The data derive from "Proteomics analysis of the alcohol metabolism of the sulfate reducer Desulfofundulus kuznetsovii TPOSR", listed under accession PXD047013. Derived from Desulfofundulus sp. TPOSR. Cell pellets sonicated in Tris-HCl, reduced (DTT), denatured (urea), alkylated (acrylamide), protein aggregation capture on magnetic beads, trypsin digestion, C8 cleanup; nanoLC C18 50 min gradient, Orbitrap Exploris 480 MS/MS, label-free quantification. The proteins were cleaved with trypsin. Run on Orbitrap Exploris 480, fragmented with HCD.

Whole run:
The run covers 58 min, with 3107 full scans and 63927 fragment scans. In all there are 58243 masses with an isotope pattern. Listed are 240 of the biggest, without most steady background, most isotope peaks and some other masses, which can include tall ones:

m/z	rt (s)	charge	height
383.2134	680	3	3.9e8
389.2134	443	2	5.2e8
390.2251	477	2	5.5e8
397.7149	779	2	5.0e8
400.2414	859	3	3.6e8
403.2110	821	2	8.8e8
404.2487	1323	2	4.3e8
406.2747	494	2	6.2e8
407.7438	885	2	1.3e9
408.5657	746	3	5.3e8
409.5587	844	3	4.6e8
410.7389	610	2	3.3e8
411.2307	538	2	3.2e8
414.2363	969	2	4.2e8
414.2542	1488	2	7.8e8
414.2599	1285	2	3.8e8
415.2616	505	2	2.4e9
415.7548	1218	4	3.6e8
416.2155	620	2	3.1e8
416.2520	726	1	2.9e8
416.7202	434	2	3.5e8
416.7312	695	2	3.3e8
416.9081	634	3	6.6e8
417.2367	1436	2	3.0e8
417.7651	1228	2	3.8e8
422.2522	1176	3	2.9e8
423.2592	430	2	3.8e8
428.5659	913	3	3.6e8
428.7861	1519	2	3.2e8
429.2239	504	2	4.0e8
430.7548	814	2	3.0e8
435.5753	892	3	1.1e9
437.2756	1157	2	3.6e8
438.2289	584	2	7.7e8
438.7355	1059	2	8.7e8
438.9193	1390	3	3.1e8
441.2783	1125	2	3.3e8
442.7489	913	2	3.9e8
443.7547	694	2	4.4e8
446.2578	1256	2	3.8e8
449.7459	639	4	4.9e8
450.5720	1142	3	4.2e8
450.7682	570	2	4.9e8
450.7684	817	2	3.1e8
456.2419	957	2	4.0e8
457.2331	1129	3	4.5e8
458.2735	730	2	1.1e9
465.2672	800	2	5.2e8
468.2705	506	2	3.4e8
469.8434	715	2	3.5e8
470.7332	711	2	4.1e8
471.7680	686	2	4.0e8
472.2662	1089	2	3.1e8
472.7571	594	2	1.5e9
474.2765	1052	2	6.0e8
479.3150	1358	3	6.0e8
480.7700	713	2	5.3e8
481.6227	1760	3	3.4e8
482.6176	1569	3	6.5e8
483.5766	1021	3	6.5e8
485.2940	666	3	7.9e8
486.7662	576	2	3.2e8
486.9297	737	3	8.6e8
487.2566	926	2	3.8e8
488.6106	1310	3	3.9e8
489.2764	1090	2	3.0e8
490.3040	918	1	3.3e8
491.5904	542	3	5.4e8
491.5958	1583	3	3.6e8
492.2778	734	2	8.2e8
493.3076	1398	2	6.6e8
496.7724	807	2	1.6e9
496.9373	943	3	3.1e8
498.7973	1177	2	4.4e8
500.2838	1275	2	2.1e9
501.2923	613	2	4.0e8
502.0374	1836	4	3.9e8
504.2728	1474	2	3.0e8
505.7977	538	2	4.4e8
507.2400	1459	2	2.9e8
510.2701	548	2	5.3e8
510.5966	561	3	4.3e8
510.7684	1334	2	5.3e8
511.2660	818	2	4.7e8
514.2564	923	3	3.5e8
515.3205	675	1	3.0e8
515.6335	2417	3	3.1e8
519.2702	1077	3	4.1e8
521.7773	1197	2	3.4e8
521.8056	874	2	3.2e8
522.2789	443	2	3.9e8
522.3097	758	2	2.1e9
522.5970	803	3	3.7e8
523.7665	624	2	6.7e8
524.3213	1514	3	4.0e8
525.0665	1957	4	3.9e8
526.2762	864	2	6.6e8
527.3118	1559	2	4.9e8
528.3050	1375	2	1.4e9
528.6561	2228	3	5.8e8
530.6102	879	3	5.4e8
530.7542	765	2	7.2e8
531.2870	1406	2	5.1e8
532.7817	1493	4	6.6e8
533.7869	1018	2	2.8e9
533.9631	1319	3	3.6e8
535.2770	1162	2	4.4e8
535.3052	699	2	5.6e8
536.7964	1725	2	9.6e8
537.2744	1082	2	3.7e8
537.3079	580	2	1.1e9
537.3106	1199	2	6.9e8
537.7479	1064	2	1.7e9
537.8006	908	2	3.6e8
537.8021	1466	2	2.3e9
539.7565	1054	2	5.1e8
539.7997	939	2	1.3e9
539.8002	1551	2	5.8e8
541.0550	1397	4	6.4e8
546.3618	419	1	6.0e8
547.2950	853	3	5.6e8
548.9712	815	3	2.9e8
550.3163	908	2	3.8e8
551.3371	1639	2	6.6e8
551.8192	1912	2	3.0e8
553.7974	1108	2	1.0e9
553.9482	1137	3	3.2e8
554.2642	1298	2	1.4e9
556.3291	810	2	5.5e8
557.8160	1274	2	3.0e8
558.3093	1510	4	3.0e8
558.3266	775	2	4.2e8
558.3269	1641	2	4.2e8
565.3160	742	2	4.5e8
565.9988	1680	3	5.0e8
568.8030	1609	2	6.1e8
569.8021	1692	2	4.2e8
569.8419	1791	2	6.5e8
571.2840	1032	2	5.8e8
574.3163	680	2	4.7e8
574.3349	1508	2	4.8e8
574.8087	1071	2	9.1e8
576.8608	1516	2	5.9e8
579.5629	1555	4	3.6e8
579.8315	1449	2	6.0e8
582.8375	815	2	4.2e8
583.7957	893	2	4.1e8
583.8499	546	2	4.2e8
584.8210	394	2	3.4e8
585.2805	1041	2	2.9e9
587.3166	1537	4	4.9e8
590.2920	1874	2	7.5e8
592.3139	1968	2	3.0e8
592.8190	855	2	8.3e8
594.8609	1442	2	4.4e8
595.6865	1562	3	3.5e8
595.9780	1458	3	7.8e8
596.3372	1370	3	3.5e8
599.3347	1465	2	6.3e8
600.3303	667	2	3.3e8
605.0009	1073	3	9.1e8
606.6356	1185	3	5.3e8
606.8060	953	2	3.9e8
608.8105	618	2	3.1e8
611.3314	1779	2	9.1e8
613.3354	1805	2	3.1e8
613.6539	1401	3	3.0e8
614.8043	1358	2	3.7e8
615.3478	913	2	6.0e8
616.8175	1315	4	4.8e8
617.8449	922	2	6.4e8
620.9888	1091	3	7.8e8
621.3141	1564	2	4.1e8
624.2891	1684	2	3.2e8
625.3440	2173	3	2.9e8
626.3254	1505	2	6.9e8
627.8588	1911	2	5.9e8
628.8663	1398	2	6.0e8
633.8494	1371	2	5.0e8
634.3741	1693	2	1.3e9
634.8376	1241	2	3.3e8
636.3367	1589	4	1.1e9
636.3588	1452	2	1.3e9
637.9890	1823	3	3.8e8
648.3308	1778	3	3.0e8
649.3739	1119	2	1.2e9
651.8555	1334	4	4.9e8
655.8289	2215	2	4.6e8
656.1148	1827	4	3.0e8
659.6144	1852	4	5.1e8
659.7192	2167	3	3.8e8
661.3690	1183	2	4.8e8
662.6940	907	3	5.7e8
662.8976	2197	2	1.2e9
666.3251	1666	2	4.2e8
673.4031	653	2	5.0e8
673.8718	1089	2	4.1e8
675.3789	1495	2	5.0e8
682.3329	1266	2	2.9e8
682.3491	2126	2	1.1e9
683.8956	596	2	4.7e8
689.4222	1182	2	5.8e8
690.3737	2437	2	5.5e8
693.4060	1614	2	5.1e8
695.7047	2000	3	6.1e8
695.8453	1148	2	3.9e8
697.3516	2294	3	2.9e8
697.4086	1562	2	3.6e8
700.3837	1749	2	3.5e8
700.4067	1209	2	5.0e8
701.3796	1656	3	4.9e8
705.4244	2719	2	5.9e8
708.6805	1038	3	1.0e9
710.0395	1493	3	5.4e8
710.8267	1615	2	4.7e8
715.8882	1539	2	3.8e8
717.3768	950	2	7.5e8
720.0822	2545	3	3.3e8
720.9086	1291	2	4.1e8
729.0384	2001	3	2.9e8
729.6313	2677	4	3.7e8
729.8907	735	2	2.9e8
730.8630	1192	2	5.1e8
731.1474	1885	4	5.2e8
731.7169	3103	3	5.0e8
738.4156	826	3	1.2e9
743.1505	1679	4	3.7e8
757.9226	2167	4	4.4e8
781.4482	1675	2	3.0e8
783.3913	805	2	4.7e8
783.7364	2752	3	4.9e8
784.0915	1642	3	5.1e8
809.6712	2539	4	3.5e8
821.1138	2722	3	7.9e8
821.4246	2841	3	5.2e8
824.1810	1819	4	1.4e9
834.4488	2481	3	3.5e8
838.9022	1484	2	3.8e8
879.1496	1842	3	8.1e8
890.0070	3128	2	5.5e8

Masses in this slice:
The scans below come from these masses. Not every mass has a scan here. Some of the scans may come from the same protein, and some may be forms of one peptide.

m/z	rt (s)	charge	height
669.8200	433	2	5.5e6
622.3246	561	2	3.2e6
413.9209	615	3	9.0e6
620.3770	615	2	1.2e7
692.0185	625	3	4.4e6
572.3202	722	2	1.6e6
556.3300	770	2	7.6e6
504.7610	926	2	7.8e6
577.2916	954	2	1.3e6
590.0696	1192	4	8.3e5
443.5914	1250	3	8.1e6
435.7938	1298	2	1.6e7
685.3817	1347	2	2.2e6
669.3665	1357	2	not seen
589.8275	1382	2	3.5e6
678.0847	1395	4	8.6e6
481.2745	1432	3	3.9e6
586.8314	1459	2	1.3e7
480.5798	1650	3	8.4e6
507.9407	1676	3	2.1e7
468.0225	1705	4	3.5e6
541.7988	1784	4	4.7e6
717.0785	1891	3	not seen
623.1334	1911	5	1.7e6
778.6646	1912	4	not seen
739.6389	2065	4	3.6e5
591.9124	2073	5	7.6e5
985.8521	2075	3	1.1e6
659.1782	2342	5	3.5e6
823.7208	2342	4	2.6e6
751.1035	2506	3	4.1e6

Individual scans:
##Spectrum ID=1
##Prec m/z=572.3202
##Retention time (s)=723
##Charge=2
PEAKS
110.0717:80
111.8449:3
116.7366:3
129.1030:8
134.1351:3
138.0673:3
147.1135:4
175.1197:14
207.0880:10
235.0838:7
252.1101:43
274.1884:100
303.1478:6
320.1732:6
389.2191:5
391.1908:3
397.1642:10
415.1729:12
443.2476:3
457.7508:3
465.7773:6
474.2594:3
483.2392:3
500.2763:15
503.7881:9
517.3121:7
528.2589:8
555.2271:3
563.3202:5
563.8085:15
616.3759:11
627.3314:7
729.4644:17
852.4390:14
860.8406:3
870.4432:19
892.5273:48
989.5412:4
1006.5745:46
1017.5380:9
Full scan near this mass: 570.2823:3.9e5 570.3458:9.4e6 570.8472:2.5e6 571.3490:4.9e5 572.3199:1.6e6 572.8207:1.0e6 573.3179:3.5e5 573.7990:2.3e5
Peaks accounted for:
y2: 274.1884
immonium H: 110.0717
y7: 892.5273
y8: 1006.5745
b2: 252.1101
b7: 870.4432
y6: 729.4644
prec-NH3++: 563.8085
b7-H2O: 852.4390
y1: 175.1197
b3: 415.1729
y5: 616.3759
b3-H2O: 397.1642
y8++: 503.7881
b4: 528.2589
b5: 627.3314
b2-NH3: 235.0838
y4: 517.3121
prec-H2O++: 563.3202
y3: 389.2191
y8-NH3: 989.5412
Shortlist:
1) HNYLVKDVR, probability 50%
2) HNYIVKDVR, probability 50%

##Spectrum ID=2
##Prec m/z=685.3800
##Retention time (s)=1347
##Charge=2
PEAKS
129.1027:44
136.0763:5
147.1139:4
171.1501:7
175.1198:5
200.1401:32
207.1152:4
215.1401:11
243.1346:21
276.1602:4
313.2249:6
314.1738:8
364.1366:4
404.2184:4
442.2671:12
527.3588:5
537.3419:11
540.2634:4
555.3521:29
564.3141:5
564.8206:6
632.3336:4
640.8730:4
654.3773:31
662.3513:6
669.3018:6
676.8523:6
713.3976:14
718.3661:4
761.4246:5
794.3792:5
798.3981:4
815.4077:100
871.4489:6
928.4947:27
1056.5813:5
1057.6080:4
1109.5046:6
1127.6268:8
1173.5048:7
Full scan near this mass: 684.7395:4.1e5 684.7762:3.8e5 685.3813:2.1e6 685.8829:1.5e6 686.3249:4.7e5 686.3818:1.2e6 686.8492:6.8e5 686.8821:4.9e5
Peaks accounted for:
y7: 815.4077
y1-H2O: 129.1027
internal AK: 200.1401
b5: 555.3521
y8: 928.4947
b2: 243.1346
b4: 442.2671
b5-H2O: 537.3419
a2: 215.1401
b3: 314.1738
y10: 1127.6268
y10++ 13C: 564.8206
internal AKL: 313.2249
internal PGAWQE: 669.3018
a5: 527.3588
y9: 1056.5813
y10++: 564.3141
y1: 147.1139
internal PGAWQ: 540.2634
y2: 276.1602
y3: 404.2184
y6: 718.3661
Shortlist:
1) LEAKLPGAWQEK, probability 99%

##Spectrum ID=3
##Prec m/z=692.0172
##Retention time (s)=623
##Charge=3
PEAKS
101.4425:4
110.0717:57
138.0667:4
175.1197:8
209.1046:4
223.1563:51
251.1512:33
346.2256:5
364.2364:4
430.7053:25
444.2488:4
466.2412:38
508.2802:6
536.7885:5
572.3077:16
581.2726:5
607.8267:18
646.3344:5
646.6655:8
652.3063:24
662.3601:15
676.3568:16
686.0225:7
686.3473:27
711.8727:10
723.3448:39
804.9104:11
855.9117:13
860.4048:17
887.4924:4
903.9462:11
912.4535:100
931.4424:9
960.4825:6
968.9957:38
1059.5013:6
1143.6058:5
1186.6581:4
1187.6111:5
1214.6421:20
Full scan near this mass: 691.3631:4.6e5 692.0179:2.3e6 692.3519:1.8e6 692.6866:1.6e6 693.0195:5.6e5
Peaks accounted for:
y17++: 912.4535
immonium H: 110.0717
a2: 223.1563
y7: 723.3448
y18++: 968.9957
y4: 466.2412
b2: 251.1512
prec-NH3+++: 686.3473
y8++: 430.7053
y6: 652.3063
b11: 1214.6421
b11++: 607.8267
y8: 860.4048
b10++: 572.3077
b12++: 676.3568
y16++: 855.9117
b15++: 804.9104
y17-NH3++: 903.9462
b13++: 711.8727
y9: 931.4424
y18+++ 13C: 646.6655
y1: 175.1197
y18-NH3++: 960.4825
b8++: 508.2802
y11: 1059.5013
b9++: 536.7885
y5: 581.2726
b3-H2O: 346.2256
b10: 1143.6058
y18+++: 646.3344
b7: 887.4924
b7++: 444.2488
b3: 364.2364
internal AH: 209.1046
Shortlist:
1) HILTRHEQGAAHAADGYAR, probability 99%

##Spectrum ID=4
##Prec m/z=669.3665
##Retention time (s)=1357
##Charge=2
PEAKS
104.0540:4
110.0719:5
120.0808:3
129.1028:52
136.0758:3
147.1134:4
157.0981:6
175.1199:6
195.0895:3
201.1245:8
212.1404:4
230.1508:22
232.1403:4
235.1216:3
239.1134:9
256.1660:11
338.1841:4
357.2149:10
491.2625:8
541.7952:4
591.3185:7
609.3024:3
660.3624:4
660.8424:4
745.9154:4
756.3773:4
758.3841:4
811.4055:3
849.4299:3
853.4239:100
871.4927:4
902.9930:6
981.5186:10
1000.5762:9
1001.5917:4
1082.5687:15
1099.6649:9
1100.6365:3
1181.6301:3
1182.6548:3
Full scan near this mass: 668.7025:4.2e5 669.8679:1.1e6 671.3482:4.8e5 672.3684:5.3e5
Peaks accounted for:
y7: 853.4239
a2: 129.1028
internal TK: 230.1508
y9: 1082.5687
b3: 256.1660
y8: 981.5186
b4: 357.2149
internal VT: 201.1245
y8++: 491.2625
y10++: 591.3185
b2: 157.0981
y1: 175.1199
internal TK-H2O: 212.1404
y2: 232.1403
prec-H2O++: 660.3624
y6: 756.3773
y5: 609.3024
y10: 1181.6301
immonium F: 120.0808
Shortlist:
1) GVVTKPFTFEGR, probability 99%

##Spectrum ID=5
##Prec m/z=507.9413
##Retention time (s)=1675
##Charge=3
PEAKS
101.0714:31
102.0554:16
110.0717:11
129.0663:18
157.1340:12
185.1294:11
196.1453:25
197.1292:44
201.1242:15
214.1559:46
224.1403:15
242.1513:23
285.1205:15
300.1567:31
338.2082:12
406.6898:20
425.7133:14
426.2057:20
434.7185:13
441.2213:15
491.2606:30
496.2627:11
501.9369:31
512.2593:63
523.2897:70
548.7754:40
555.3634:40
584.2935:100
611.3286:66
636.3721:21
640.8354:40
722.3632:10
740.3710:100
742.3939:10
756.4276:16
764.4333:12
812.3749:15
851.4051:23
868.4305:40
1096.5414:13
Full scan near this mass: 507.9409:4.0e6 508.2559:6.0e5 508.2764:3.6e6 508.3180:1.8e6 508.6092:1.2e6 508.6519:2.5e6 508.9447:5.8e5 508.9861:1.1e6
Peaks accounted for:
y6: 740.3710
y10++: 584.2935
b5-H2O: 523.2897
y5: 611.3286
y4: 512.2593
a2: 214.1559
y7: 868.4305
y11++: 640.8354
y9++: 548.7754
internal IAD: 300.1567
a1: 101.0714
prec-H2O+++: 501.9369
y8++: 491.2606
y7-NH3: 851.4051
b2: 242.1513
b6-H2O: 636.3721
y7-NH3++: 426.2057
immonium E: 102.0554
b2-H2O: 224.1403
y2: 285.1205
y3: 441.2213
y7-H2O++: 425.7133
y7++: 434.7185
y9: 1096.5414
b3-NH3: 338.2082
b7-H2O: 764.4333
internal IA-CO: 157.1340
immonium H: 110.0717
internal IA: 185.1294
y6-H2O: 722.3632
Shortlist:
1) QIIADLQEVARHE, probability 99%

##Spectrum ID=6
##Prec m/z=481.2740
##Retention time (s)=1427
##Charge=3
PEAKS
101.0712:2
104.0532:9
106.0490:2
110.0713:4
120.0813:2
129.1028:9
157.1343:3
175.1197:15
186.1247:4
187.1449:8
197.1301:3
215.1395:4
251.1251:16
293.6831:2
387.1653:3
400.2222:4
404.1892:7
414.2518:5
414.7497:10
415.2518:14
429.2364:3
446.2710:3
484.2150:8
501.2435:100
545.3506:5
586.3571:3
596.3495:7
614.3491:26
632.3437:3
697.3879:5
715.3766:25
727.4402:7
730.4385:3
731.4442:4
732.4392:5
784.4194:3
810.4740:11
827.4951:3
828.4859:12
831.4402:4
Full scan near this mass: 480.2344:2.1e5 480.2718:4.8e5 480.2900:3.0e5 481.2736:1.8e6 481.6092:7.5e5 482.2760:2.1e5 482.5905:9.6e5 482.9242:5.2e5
Peaks accounted for:
y4: 501.2435
b6: 614.3491
y6: 715.3766
y4++: 251.1251
y1: 175.1197
b8: 828.4859
b8-H2O: 810.4740
b8++: 414.7497
internal TL-CO: 187.1449
y4-NH3: 484.2150
y3: 404.1892
b6-H2O: 596.3495
b7: 727.4402
b2: 186.1247
internal TL: 215.1395
b4: 400.2222
a6: 586.3571
y3-NH3: 387.1653
internal TL-H2O: 197.1301
internal VDTL: 429.2364
Shortlist:
1) GKVDTLITIPNDR, probability 99%

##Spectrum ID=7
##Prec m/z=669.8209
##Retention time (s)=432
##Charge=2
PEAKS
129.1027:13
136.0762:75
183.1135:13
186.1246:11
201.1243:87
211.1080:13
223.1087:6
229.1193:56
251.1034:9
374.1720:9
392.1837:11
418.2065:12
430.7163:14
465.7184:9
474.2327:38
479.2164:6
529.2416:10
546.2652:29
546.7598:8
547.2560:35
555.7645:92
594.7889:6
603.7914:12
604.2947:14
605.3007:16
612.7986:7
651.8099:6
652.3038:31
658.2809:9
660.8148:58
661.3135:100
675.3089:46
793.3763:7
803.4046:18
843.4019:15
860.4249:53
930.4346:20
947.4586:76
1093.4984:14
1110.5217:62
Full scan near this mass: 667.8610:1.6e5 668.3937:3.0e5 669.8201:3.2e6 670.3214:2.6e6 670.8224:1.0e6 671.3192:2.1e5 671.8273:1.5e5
Peaks accounted for:
prec-NH3++: 661.3135
y9++: 555.7645
a2: 201.1243
y8: 947.4586
immonium Y: 136.0762
y9: 1110.5217
prec-H2O++: 660.8148
b2: 229.1193
y7: 860.4249
y5: 675.3089
y8++: 474.2327
y9-NH3++: 547.2560
y4: 546.2652
y8-NH3: 930.4346
y6: 803.4046
y10++: 605.3007
y7-NH3: 843.4019
y9-NH3: 1093.4984
y7++: 430.7163
b10++ 13C: 604.2947
b2-H2O: 211.1080
b10++: 603.7914
y3: 418.2065
internal GK: 186.1246
b3: 392.1837
y4-NH3: 529.2416
y5-NH3: 658.2809
y8-NH3++: 465.7184
internal YS: 251.1034
b3-H2O: 374.1720
y9-H2O++: 546.7598
b7: 793.3763
internal YS-CO: 223.1087
b10-H2O++: 594.7889
b4: 479.2164
Shortlist:
1) EVYSGKEQREN, probability 99%

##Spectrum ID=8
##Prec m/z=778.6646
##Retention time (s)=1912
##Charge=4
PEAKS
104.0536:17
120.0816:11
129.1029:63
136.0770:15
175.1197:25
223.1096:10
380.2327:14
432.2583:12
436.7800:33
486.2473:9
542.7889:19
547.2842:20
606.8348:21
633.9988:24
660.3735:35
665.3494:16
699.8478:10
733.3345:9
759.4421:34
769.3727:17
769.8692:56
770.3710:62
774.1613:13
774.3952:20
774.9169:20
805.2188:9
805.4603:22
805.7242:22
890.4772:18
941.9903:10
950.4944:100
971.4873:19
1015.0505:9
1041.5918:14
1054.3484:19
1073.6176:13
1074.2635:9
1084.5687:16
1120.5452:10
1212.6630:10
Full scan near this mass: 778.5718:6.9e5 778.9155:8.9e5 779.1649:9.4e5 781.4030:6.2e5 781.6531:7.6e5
Peaks accounted for:
y16++: 950.4944
y7++: 436.7800
y1: 175.1197
y16+++: 633.9988
b10++: 606.8348
b9++: 542.7889
b8: 971.4873
b9: 1084.5687
y6++: 380.2327
prec-H2O++++: 774.1613
immonium F: 120.0816
b19++: 1120.5452
y16-NH3++: 941.9903
b10: 1212.6630
b8++: 486.2473
Shortlist:
1) ERAKDELEIKPFTSHDDLDIPAFLRR, probability 60%

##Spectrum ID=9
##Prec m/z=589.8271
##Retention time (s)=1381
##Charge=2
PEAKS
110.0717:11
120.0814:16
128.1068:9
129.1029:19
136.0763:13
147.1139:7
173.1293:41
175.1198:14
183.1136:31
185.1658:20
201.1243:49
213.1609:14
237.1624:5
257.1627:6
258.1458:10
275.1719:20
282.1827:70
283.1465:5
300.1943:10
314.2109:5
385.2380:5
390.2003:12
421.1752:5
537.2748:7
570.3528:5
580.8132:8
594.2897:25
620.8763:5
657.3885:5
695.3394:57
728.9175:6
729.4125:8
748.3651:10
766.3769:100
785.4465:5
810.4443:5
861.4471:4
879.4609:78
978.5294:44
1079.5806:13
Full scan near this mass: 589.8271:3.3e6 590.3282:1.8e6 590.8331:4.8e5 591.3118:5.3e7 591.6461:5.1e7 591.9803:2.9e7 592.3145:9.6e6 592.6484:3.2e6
Peaks accounted for:
y7: 766.3769
y8: 879.4609
b3-H2O: 282.1827
y6: 695.3394
b2: 201.1243
y9: 978.5294
a2: 173.1293
b2-H2O: 183.1136
y5: 594.2897
internal VI-CO: 185.1658
y2: 275.1719
y1-H2O: 129.1029
immonium F: 120.0814
internal VI: 213.1609
y10: 1079.5806
y3: 390.2003
y2-NH3: 258.1458
y7-H2O: 748.3651
b3: 300.1943
y1: 147.1139
y4: 537.2748
y2-H2O: 257.1627
internal TGFD: 421.1752
internal TVI: 314.2109
y8-H2O: 861.4471
Shortlist:
1) VTVIATGFDQK, probability 99%

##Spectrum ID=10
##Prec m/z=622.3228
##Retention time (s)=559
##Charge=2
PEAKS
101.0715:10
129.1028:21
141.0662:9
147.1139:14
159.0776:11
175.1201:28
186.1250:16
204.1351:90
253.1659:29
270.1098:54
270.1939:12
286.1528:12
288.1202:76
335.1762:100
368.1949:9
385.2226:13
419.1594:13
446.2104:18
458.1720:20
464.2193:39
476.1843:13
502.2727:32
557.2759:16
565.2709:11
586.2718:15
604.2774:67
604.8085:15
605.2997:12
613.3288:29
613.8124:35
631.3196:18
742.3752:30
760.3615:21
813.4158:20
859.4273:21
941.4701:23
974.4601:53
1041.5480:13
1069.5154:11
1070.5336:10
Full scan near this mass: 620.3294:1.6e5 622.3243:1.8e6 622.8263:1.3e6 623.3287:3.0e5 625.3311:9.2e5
Peaks accounted for:
y8: 974.4601
prec-NH3++: 613.8124
y4: 502.2727
b6: 742.3752
b2-NH3: 253.1659
b5: 613.3288
y1: 175.1201
b8: 941.4701
y6: 760.3615
y7: 859.4273
b7: 813.4158
y5: 631.3196
y9-NH3++: 557.2759
b3: 385.2226
b2: 270.1939
y2-NH3: 286.1528
b9: 1069.5154
immonium Q: 101.0715
b3-NH3: 368.1949
Shortlist:
1) LRDVEEAQQR, probability 90%

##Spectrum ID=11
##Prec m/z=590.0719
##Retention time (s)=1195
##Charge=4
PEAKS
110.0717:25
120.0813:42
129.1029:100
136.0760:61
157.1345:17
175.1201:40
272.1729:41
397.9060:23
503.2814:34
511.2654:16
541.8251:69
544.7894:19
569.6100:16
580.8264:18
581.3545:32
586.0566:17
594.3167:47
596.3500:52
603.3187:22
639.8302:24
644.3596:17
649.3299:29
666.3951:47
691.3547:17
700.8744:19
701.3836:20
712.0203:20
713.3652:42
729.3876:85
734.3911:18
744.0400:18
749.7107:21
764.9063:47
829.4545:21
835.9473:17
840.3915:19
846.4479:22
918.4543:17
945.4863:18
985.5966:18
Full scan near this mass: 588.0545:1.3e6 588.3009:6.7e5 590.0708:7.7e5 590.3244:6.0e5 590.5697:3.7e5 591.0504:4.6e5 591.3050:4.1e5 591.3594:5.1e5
Peaks accounted for:
y14++: 729.3876
immonium Y: 136.0760
b6: 666.3951
y15++: 764.9063
y10++: 594.3167
y1: 175.1201
immonium H: 110.0717
y16++: 846.4479
b7: 829.4545
y13++: 700.8744
y9++: 544.7894
Shortlist:
1) AERPVIYAGGGVVYSGAHRELR, probability 90%

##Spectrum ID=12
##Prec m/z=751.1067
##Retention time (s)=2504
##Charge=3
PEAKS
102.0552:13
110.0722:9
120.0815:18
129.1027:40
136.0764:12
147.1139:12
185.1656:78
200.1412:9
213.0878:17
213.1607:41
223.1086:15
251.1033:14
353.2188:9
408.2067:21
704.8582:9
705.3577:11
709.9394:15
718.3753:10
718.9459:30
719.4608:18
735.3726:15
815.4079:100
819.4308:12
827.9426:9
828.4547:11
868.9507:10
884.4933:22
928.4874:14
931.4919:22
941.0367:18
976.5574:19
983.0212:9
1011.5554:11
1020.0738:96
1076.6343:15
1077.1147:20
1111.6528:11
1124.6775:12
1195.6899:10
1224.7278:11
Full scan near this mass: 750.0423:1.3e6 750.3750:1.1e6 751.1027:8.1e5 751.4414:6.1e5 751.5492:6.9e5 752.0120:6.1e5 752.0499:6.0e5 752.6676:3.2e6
Relative to scan 2, the neutral mass is about 881.55 Da heavier. The peaks in common include that scan's y1, y7 and y8. Shifted by that mass: that scan's b2 to 1124.6775 (b10 here).
Peaks accounted for:
y7: 815.4079
y18++: 1020.0738
a2: 185.1656
b2: 213.1607
y1-H2O: 129.1027
b13++: 718.9459
y15++: 884.4933
y7++: 408.2067
y17++: 976.5574
y16++: 941.0367
b13-H2O++: 709.9394
y8: 928.4874
immonium E: 102.0552
y1: 147.1139
b10: 1124.6775
y14-NH3++: 819.4308
y18-NH3++: 1011.5554
internal AK: 200.1412
b4-H2O: 353.2188
y14++: 827.9426
Shortlist:
1) VLSALIERLEAKLPGAWQEK, probability 90%

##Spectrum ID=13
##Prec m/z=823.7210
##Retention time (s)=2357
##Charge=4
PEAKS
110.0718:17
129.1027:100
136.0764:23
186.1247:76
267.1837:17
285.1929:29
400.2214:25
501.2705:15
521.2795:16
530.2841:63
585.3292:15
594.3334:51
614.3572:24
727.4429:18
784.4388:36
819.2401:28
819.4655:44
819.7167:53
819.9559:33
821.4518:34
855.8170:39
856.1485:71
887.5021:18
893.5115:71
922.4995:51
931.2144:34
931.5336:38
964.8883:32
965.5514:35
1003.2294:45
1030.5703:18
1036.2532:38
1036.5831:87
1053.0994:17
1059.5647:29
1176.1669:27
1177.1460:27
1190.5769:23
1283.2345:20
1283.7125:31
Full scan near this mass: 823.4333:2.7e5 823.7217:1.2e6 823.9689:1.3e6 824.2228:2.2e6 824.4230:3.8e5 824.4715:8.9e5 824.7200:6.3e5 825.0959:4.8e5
Against scan 6, this peptide measures about 1850.05 Da heavier. Recurring here: that scan's b2, b4, b6 and b7. Moved by the same mass, divided by the ion's charge: that scan's y4++ to 1176.1669 (y20++ here).
Peaks accounted for:
y27+++ 13C: 1036.5831
b2: 186.1247
y22+++ 13C: 856.1485
y23+++: 893.5115
y9++: 530.2841
prec-NH3++++ 13C: 819.7167
y10++: 594.3334
y8: 922.4995
y26+++: 1003.2294
prec-NH3++++: 819.4655
y22+++: 855.8170
y27+++: 1036.2532
y20+++: 784.4388
y7: 821.4518
y24+++: 931.2144
y25+++: 964.8883
b3: 285.1929
y9: 1059.5647
y20++: 1176.1669
b4: 400.2214
b6: 614.3572
y22++: 1283.2345
b7: 727.4429
b3-H2O: 267.1837
b19++: 1053.0994
immonium H: 110.0718
y9-H2O++: 521.2795
b5: 501.2705
y10-H2O++: 585.3292
Shortlist:
1) GKVDTLITIPNDRLLQVIDKHTSIVEAFR, probability 90%

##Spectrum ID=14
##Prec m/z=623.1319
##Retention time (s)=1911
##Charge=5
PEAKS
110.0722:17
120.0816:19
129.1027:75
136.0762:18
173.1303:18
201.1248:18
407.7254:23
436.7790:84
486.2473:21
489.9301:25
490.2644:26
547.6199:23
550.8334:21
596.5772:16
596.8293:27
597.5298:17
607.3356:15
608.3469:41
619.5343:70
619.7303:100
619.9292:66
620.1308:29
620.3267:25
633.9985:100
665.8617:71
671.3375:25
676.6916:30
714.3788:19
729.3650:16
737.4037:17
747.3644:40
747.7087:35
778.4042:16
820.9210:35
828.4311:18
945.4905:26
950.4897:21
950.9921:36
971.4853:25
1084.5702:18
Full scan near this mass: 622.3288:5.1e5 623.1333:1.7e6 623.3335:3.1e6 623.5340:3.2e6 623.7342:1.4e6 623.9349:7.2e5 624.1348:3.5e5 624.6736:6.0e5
Peaks accounted for:
y16+++: 633.9985
prec-NH3^5: 619.7303
y7++: 436.7790
y11++: 665.8617
prec-H2O^5: 619.5343
prec-NH3^5 13C: 619.9292
y10++: 608.3469
b19+++: 747.3644
y16++ 13C: 950.9921
y17+++: 676.6916
prec-NH3^5 13C2: 620.1308
y12+++ 13C: 490.2644
b17+++: 671.3375
y12+++: 489.9301
b8: 971.4853
prec-NH3^5 13C3: 620.3267
b8++: 486.2473
y9++: 550.8334
y16++: 950.4897
immonium F: 120.0816
y18+++: 714.3788
y14++: 828.4311
b9: 1084.5702
immonium H: 110.0722
b6: 729.3650
Shortlist:
1) ERAKDELEIKPFTSHDDLDIPAFLRR, probability 90%

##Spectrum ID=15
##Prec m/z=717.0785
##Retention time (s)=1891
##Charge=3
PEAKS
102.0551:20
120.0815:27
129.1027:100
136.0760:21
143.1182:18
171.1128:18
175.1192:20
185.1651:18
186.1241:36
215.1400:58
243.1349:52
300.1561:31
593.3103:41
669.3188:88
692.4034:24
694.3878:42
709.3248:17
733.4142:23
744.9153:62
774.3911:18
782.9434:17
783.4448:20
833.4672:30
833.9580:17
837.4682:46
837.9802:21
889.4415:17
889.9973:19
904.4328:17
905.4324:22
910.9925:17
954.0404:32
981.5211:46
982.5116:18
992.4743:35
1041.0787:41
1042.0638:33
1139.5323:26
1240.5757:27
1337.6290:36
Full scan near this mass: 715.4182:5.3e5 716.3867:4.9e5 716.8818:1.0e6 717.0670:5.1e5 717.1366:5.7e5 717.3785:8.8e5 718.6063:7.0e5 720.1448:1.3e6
Peaks accounted for:
y1-H2O: 129.1027
a2: 215.1400
b2: 243.1349
y8: 981.5211
y18++: 954.0404
b3: 300.1561
y15++: 833.4672
immonium F: 120.0815
y13++: 733.4142
a1: 102.0551
y14++ 13C: 783.4448
y16++: 889.9973
y14++: 782.9434
Shortlist:
1) ELGALTVGVVTKPFTFEGRK, probability 90%

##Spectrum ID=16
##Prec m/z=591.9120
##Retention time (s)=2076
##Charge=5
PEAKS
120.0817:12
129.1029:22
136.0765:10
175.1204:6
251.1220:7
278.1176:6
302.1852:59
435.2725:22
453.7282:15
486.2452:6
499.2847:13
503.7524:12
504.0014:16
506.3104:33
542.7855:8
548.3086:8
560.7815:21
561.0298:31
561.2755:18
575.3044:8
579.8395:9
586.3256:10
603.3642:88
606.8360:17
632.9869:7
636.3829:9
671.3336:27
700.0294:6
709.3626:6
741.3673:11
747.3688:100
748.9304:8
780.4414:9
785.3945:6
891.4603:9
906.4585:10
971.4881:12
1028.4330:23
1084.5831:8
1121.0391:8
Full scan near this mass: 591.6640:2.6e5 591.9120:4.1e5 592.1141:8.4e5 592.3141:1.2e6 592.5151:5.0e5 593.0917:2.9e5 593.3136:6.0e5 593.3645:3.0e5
Relative to scan 14, the neutral mass is about 156.10 Da lighter. Shared peaks include scan 14's b8, b8++, b9, b17+++ and b19+++.
Peaks accounted for:
b19+++: 747.3688
y5: 603.3642
y5++: 302.1852
y4: 506.3104
b17+++: 671.3336
y3: 435.2725
b10++: 606.8360
immonium F: 120.0817
b8: 971.4881
y13-H2O++: 741.3673
b15++: 891.4603
b9: 1084.5831
b9++: 542.7855
b16+++: 632.9869
y1: 175.1204
b8++: 486.2452
Shortlist:
1) ERAKDELEIKPFTSHDDLDIPAFLR, probability 90%

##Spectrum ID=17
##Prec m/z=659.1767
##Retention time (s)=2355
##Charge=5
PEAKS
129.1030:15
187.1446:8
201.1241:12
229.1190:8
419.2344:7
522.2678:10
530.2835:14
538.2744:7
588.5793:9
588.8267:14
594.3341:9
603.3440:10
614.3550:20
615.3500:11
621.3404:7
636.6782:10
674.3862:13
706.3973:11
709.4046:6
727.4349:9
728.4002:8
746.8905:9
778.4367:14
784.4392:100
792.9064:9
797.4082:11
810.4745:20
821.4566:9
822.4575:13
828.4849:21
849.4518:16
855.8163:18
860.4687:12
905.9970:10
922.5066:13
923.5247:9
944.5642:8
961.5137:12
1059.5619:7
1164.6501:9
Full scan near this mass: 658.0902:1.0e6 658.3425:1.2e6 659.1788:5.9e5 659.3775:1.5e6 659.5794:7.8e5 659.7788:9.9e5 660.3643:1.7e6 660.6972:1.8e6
Same neutral mass as scan 13, at another charge and at about the same time. The peaks in common include scan 13's b7, y7, y8, y9, y9++, y10++, y20+++ and y22+++.
Peaks accounted for:
y20+++: 784.4392
b8: 828.4849
b6: 614.3550
b8-H2O: 810.4745
y22+++: 855.8163
y9++: 530.2835
y8: 922.5066
internal SI: 201.1241
y4: 522.2678
b7: 727.4349
y10++: 594.3341
y7: 821.4566
internal ID: 229.1190
y5: 621.3404
y9: 1059.5619
internal PNDRLL: 709.4046
Shortlist:
1) GKVDTLITIPNDRLLQVIDKHTSIVEAFR, probability 90%

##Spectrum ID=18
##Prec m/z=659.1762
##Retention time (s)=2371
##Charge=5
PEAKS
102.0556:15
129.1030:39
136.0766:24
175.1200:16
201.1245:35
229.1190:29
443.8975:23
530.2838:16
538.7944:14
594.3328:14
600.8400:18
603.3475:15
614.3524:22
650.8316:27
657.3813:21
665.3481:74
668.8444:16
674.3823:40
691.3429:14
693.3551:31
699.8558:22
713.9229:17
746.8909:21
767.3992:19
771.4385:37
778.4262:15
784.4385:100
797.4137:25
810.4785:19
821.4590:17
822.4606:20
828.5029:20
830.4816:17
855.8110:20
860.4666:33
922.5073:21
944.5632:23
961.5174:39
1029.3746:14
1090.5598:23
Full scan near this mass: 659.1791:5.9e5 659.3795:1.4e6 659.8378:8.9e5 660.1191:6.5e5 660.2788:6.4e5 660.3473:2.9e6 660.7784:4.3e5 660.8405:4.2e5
Same precursor as scan 17 and at about the same time. Shared peaks include that scan's b6, y7, y8, y9++, y10++, y20+++ and y22+++.
Peaks accounted for:
y20+++: 784.4385
b6: 614.3524
y8: 922.5073
y22+++: 855.8110
b8-H2O: 810.4785
y7: 821.4590
y9++: 530.2838
y1: 175.1200
immonium E: 102.0556
y10++: 594.3328
Shortlist:
1) GKVDTLITIPNDRLLQVIDKHTSIVEAFR, probability 90%
Probable second peptide in the scan: DLETWSELVAR (2+), giving b2 229.1190, y6 674.3823, y7 860.4666, y8 961.5174, y9 1090.5598

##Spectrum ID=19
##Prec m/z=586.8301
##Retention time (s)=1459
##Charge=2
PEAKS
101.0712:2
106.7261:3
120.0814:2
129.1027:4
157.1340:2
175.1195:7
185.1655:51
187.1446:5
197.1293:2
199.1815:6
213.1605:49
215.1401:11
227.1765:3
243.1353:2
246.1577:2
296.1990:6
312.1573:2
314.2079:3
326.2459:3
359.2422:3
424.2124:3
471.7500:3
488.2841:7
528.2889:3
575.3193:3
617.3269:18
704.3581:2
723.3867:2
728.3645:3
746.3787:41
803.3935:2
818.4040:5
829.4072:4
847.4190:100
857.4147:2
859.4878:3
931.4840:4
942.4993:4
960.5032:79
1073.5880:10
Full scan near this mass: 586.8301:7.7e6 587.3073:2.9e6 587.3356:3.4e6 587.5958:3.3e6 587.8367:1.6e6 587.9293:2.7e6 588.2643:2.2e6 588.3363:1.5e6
Peaks accounted for:
y7: 847.4190
y8: 960.5032
a2: 185.1655
b2: 213.1605
y5: 617.3269
internal IT: 215.1401
y9: 1073.5880
y1: 175.1195
y4: 488.2841
internal LI-CO: 199.1815
internal IT-CO: 187.1446
y7-H2O: 829.4072
y8-H2O: 942.4993
y8-H2O++: 471.7500
b3: 326.2459
y3: 359.2422
y6-H2O: 728.3645
internal LI: 227.1765
y9-H2O++: 528.2889
y7++: 424.2124
y2: 246.1577
internal EI: 243.1353
internal IT-H2O: 197.1293
Shortlist:
1) VLITEEEIAR, probability 99%

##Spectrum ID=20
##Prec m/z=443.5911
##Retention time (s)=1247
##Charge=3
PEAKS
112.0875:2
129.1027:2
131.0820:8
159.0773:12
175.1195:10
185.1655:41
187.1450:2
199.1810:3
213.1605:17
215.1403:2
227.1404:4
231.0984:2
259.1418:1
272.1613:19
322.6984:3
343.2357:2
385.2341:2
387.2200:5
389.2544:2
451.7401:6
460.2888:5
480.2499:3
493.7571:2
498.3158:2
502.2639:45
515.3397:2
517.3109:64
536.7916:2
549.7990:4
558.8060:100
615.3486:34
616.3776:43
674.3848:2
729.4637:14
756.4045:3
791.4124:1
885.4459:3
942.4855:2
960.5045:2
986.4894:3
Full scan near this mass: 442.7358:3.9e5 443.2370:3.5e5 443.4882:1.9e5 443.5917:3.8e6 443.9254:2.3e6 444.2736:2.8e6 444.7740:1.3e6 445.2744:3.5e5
Relative to scan 19, this peptide measures about 156.11 Da heavier. Recurring here: that scan's b2 and y1. Moved by the same mass, divided by the ion's charge: scan 19's y3 to 515.3397 (y4 here), y7++ to 502.2639 (y8++ here).
Peaks accounted for:
y9++: 558.8060
y8++: 502.2639
a2: 185.1655
y10++: 615.3486
b2: 213.1605
y1: 175.1195
y7++: 451.7401
y6++: 387.2200
y9-H2O++: 549.7990
y8-NH3: 986.4894
y6-NH3: 756.4045
y5++: 322.6984
y7-NH3: 885.4459
immonium R-NH3: 112.0875
internal IT-CO: 187.1450
internal TE: 231.0984
internal IT: 215.1403
y3-NH3: 385.2341
y4-NH3: 498.3158
y4: 515.3397
Shortlist:
1) VLITEEEIARR, probability 99%
Probable second peptide in the scan: SALVGALTR (2+), giving b2 159.0773, b3 272.1613, y3 389.2544, y4 460.2888, y5 517.3109, y6 616.3776, y7 729.4637

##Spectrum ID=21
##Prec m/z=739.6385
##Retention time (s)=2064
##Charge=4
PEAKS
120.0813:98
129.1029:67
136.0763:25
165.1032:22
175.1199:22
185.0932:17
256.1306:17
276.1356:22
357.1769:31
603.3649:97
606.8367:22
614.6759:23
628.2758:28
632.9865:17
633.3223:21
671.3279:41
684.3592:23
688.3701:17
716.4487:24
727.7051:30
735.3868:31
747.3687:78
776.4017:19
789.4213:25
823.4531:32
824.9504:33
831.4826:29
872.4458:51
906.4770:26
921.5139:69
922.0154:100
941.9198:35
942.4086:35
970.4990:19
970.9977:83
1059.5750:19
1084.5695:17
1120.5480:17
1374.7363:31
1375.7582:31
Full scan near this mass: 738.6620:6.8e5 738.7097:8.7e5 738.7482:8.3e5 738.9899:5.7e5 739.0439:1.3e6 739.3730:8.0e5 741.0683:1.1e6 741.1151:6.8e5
The same neutral mass as scan 16, in a different charge state and at about the same time. Recurring here: that scan's b9, b10++, b16+++, b17+++, b19+++, y1 and y5.
Peaks accounted for:
immonium F: 120.0813
y5: 603.3649
b19+++: 747.3687
y15++: 872.4458
b17+++: 671.3279
prec-NH3++++: 735.3868
y7: 831.4826
y6: 716.4487
b10++: 606.8367
y1: 175.1199
b16+++ 13C: 633.3223
y9: 1059.5750
b9: 1084.5695
b19++: 1120.5480
b16+++: 632.9865
Shortlist:
1) ERAKDELEIKPFTSHDDLDIPAFLR, probability 90%

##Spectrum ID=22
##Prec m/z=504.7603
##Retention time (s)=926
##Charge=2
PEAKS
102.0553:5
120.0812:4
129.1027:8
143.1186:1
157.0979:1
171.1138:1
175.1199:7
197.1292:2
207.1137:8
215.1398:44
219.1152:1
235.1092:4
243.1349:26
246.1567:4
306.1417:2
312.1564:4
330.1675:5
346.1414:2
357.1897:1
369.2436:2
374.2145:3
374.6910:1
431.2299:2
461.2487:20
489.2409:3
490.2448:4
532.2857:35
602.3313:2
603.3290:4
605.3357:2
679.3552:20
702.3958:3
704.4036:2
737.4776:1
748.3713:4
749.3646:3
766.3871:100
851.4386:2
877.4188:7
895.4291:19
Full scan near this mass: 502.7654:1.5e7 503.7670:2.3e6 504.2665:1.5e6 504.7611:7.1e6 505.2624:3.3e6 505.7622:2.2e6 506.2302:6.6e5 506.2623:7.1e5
Peaks accounted for:
y7: 766.3871
a2: 215.1398
y5: 532.2857
b2: 243.1349
y4: 461.2487
y6: 679.3552
y8: 895.4291
internal SF-CO: 207.1137
y1: 175.1199
y8-H2O: 877.4188
b3: 330.1675
immonium E: 102.0553
immonium F: 120.0812
y2: 246.1567
y7-H2O: 748.3713
internal SF: 235.1092
b3-H2O: 312.1564
y3: 374.2145
y7-NH3: 749.3646
y3-NH3: 357.1897
internal FA: 219.1152
y7-H2O++: 374.6910
Shortlist:
1) LESFASQAR, probability 99%

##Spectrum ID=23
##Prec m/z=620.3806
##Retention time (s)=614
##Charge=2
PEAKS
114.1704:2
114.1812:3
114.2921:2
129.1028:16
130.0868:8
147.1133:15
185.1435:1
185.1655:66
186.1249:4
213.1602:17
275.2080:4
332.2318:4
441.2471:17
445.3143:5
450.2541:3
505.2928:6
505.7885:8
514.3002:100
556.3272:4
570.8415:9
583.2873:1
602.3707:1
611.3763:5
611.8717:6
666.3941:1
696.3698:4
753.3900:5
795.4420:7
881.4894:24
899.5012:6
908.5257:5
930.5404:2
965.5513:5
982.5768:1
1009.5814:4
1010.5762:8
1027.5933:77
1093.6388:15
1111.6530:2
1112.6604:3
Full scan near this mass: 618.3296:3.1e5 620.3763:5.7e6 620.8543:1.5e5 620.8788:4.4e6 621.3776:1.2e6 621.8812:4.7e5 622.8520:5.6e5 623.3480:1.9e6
Peaks accounted for:
y9++: 514.3002
y9: 1027.5933
a2: 185.1655
b2: 213.1602
y1-H2O: 129.1028
y1: 147.1133
b10: 1093.6388
y10++: 570.8415
y1-NH3: 130.0868
y9-NH3++: 505.7885
b7: 795.4420
y9-H2O++: 505.2928
y4: 445.3143
b9: 965.5513
prec-H2O++: 611.3763
b8: 908.5257
y9-H2O: 1009.5814
internal GK: 186.1249
y3: 332.2318
y2: 275.2080
internal PAREEL: 696.3698
y8: 930.5404
internal PAREE: 583.2873
b6: 666.3941
Shortlist:
1) VIPAREELGKK, probability 99%

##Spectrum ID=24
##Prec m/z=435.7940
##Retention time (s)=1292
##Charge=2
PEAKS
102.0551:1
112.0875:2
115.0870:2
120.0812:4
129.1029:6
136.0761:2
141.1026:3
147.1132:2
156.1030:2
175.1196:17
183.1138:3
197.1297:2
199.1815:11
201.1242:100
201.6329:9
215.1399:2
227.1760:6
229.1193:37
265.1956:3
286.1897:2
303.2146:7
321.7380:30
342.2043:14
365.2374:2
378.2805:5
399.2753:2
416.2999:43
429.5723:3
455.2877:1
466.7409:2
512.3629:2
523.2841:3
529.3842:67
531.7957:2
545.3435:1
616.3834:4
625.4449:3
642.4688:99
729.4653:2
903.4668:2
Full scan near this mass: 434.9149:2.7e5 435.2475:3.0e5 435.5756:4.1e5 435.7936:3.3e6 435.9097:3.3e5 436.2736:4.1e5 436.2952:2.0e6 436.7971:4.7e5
Peaks accounted for:
a2: 201.1242
y5: 642.4688
y4: 529.3842
y3: 416.2999
b2: 229.1193
y5++: 321.7380
y1: 175.1196
b3: 342.2043
internal IL-CO: 199.1815
y2: 303.2146
internal IL: 227.1760
y6++: 378.2805
y5-NH3: 625.4449
y4++: 265.1956
y3-NH3: 399.2753
y2-NH3: 286.1897
y4-NH3: 512.3629
immonium R-NH3: 112.0875
b4: 455.2877
Shortlist:
1) DILILKR, probability 99%

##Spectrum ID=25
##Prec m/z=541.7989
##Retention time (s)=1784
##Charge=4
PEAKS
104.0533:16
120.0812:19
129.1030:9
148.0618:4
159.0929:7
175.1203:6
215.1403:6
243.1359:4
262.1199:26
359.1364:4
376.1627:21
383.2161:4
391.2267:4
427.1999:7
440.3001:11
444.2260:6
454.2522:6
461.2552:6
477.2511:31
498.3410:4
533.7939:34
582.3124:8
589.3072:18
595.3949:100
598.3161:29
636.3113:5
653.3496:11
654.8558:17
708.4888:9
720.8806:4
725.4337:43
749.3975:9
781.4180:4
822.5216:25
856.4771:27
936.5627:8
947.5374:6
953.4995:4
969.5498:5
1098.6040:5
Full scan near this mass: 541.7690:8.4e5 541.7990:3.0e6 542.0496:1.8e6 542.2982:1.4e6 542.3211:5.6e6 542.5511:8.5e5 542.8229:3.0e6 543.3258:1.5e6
Peaks accounted for: -
Shortlist: no reliable match

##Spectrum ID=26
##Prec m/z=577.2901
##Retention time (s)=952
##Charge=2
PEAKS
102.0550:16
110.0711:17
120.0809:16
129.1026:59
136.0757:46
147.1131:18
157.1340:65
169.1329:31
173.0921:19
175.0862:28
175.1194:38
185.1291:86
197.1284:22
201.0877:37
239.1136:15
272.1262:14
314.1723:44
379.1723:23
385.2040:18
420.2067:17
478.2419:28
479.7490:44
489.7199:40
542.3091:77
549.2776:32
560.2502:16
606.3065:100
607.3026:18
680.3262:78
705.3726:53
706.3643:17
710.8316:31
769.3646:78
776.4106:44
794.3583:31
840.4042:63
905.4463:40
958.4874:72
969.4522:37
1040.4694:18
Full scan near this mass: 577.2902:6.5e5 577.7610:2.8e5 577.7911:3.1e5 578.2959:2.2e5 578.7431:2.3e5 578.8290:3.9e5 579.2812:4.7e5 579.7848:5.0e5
Peaks accounted for:
y6: 606.3065
b2: 185.1291
y7: 769.3646
a2: 157.1340
y8: 840.4042
y7-CH4SO: 705.3726
immonium Y: 136.0757
b3: 314.1723
y9-CH4SO: 905.4463
y1: 175.1194
y9: 969.4522
internal AE: 201.0877
y5: 549.2776
y4: 478.2419
y3: 379.1723
internal AE-CO: 173.0921
y10: 1040.4694
b4: 385.2040
immonium E: 102.0550
internal AEA: 272.1262
Shortlist:
1) LAEAYGAVGM[Oxidation]R, probability 99%

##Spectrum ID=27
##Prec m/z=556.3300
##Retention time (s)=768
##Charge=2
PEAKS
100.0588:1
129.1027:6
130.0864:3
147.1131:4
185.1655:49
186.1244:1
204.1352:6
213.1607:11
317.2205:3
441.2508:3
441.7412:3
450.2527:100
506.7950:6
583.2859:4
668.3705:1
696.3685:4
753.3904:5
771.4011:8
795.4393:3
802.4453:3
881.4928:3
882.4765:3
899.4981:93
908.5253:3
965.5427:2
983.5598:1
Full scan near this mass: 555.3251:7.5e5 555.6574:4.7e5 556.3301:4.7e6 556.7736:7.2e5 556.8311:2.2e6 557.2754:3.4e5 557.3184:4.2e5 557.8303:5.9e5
Compared with scan 23, this peptide measures about 128.10 Da lighter. Shared peaks include scan 23's b2, b7, b8, b9 and y1. Moved by the same mass, divided by the ion's charge: that scan's y3 to 204.1352 (y2 here), y4 to 317.2205 (y3 here), y8 to 802.4453 (y7 here), y9 to 899.4981 (y8 here), y9++ to 450.2527 (y8++ here).
Peaks accounted for:
y8++: 450.2527
y8: 899.4981
a2: 185.1655
b2: 213.1607
y9++: 506.7950
y1-H2O: 129.1027
y2: 204.1352
y1: 147.1131
internal PAREEL: 696.3685
internal PAREE: 583.2859
y8-H2O: 881.4928
b7: 795.4393
y8-NH3: 882.4765
y7: 802.4453
y8-NH3++: 441.7412
y3: 317.2205
b8: 908.5253
y8-H2O++: 441.2508
y1-NH3: 130.0864
b9: 965.5427
y2-H2O: 186.1244
Shortlist:
1) VIPAREELGK, probability 99%

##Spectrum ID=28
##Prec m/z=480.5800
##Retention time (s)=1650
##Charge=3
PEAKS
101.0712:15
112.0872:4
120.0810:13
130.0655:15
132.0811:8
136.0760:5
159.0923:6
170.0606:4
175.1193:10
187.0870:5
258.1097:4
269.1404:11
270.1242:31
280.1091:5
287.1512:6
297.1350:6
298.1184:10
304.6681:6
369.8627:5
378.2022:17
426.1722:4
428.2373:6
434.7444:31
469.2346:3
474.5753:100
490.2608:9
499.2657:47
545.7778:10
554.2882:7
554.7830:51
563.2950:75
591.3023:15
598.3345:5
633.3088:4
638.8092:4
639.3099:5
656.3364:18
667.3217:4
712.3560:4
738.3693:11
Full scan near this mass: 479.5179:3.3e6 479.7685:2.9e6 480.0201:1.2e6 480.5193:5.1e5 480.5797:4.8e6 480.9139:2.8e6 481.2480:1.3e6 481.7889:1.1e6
Peaks accounted for:
prec-H2O+++: 474.5753
y8++: 563.2950
y8-NH3++: 554.7830
y7++: 499.2657
y6++: 434.7444
y9++: 656.3364
y5++: 378.2022
a1: 101.0712
y4-NH3: 591.3023
immonium F: 120.0810
y5-NH3: 738.3693
b2-NH3: 298.1184
y1: 175.1193
y7-H2O++: 490.2608
y8-H2O++: 554.2882
immonium W: 159.0923
b2-H2O: 297.1350
y4++: 304.6681
y3-NH3: 428.2373
a2: 287.1512
immonium Y: 136.0760
internal QE: 258.1097
b5-H2O: 667.3217
immonium R-NH3: 112.0872
b9++: 633.3088
Shortlist:
1) QWQELFYNRR, probability 99%

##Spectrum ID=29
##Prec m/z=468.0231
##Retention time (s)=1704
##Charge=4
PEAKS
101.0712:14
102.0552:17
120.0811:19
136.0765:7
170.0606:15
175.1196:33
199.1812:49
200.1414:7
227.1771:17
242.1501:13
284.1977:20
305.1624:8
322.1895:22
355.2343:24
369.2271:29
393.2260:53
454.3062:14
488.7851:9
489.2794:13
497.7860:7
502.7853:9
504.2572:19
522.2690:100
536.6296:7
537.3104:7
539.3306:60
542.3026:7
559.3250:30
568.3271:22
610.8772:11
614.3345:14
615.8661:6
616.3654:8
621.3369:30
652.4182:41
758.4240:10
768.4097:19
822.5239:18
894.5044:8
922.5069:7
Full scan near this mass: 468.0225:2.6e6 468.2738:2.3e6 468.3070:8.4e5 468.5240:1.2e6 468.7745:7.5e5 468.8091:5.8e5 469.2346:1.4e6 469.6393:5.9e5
Against scan 17, this peptide measures about 1422.78 Da lighter. Shared peaks include scan 17's y4, y5 and y8.
Peaks accounted for:
y4: 522.2690
y3: 393.2260
a2: 199.1812
y1: 175.1196
y5: 621.3369
b10-H2O++: 559.3250
b3: 355.2343
b10++: 568.3271
y2: 322.1895
y4-H2O: 504.2572
immonium F: 120.0811
b2: 227.1771
immonium E: 102.0552
b4: 454.3062
immonium Q: 101.0712
internal LQ: 242.1501
y2-NH3: 305.1624
b11-NH3++: 616.3654
y8: 922.5069
b11-H2O++: 615.8661
Shortlist:
1) LLQVIDKHTSIVEAFR, probability 99%

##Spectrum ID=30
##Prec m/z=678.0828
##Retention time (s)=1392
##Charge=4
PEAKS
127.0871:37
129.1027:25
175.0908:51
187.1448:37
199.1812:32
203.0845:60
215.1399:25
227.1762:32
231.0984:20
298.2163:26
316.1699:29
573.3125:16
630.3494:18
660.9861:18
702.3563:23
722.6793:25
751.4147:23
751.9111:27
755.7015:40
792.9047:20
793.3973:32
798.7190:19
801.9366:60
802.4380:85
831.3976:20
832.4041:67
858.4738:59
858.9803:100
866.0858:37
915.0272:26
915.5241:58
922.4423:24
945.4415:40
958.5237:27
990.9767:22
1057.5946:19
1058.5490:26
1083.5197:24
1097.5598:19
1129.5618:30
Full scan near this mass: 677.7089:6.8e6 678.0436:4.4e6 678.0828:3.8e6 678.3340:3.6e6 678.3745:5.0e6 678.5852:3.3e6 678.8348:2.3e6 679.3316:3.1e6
Peaks accounted for:
y20+++: 832.4041
y18+++: 755.7015
a2: 187.1448
y21+++: 866.0858
y17+++: 722.6793
b2: 215.1399
y14++: 922.4423
y17++: 1083.5197
y15++: 990.9767
y12++: 792.9047
y19+++: 798.7190
y15+++: 660.9861
Shortlist:
1) ITTEVGQHQMWAAHYYTYTRPR, probability 90%
Probable second peptide in the scan: LLALNEEAAAGGAR (2+), giving b2 227.1762, b3 298.2163, y7 573.3125, y8 702.3563, y9 831.3976, y10 945.4415

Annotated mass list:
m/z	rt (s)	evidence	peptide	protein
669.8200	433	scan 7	EVYSGKEQREN	Hypoxanthine phosphoribosyltransferase (A0A1M6IW22)
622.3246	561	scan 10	LRDVEEAQQR	fliG
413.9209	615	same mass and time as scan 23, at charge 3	VIPAREELGKK	4Fe-4S dicluster domain-containing protein (A0A1M6DHD7)
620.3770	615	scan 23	VIPAREELGKK	4Fe-4S dicluster domain-containing protein (A0A1M6DHD7)
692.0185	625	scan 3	HILTRHEQGAAHAADGYAR	Acetolactate synthase (A0A1M6E5E3)
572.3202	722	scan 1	HNYLVKDVR (I or L uncertain)	Acetolactate synthase (A0A1M6E5E3)
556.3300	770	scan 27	VIPAREELGK	4Fe-4S dicluster domain-containing protein (A0A1M6DHD7)
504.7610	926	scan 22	LESFASQAR	Acetolactate synthase (A0A1M6E5E3)
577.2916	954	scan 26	LAEAYGAVGM[Oxidation]R	Acetolactate synthase (A0A1M6E5E3)
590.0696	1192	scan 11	AERPVIYAGGGVVYSGAHRELR	Acetolactate synthase (A0A1M6E5E3)
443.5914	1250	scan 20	VLITEEEIARR	Hypoxanthine phosphoribosyltransferase (A0A1M6IW22)
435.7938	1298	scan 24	DILILKR	Hypoxanthine phosphoribosyltransferase (A0A1M6IW22)
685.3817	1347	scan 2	LEAKLPGAWQEK	Acetolactate synthase (A0A1M6E5E3)
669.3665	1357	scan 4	GVVTKPFTFEGR	ftsZ
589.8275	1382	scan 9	VTVIATGFDQK	a variant or close relative of ftsZ
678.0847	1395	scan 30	ITTEVGQHQMWAAHYYTYTRPR	Acetolactate synthase (A0A1M6E5E3)
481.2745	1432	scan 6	GKVDTLITIPNDR	ftsZ
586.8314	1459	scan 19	VLITEEEIAR	Hypoxanthine phosphoribosyltransferase (A0A1M6IW22)
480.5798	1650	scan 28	QWQELFYNRR	Acetolactate synthase (A0A1M6E5E3)
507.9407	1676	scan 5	QIIADLQEVARHE	4Fe-4S dicluster domain-containing protein (A0A1M6DHD7)
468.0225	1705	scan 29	LLQVIDKHTSIVEAFR	ftsZ
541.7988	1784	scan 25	unknown	-
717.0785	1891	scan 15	ELGALTVGVVTKPFTFEGRK	ftsZ
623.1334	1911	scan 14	ERAKDELEIKPFTSHDDLDIPAFLRR	ftsZ
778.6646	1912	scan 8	ERAKDELEIKPFTSHDDLDIPAFLRR (uncertain)	ftsZ, if the peptide is right
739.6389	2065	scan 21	ERAKDELEIKPFTSHDDLDIPAFLR	ftsZ
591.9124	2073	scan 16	ERAKDELEIKPFTSHDDLDIPAFLR	ftsZ
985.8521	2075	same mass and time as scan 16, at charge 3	ERAKDELEIKPFTSHDDLDIPAFLR	ftsZ
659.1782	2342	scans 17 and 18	GKVDTLITIPNDRLLQVIDKHTSIVEAFR	ftsZ
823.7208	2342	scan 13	GKVDTLITIPNDRLLQVIDKHTSIVEAFR	ftsZ
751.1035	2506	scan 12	VLSALIERLEAKLPGAWQEK	Acetolactate synthase (A0A1M6E5E3)

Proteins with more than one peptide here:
- Scans 1, 2, 3, 11, 12, 22, 26, 28 and 30: 9 peptides of Acetolactate synthase (SAMN02745219_01104, A0A1M6E5E3, Desulfofundulus thermosubterraneus). These scans cover residues 43-61, 126-134, 202-223, 287-295, 323-342, 379-400, 471-480 and 494-504 of its 552 residues.
- Scans 4, 6, 9, 13, 14, 15, 16, 17, 18, 21 and 29: 8 peptides of Cell division protein FtsZ (ftsZ, A0A1M6CE60, Desulfofundulus thermosubterraneus) or of its close relatives. Scan 8 may belong here too.
- Scans 5, 23 and 27: 3 peptides of 4Fe-4S dicluster domain-containing protein (SAMN02745219_00916, A0A1M6DHD7, Desulfofundulus thermosubterraneus). These scans cover residues 193-203 and 334-346 of its 346 residues.
- Scans 7, 19, 20 and 24: 4 peptides of Hypoxanthine phosphoribosyltransferase (SAMN02745219_02441, A0A1M6IW22, Desulfofundulus thermosubterraneus). These scans cover residues 8-18 and 168-185 of its 185 residues.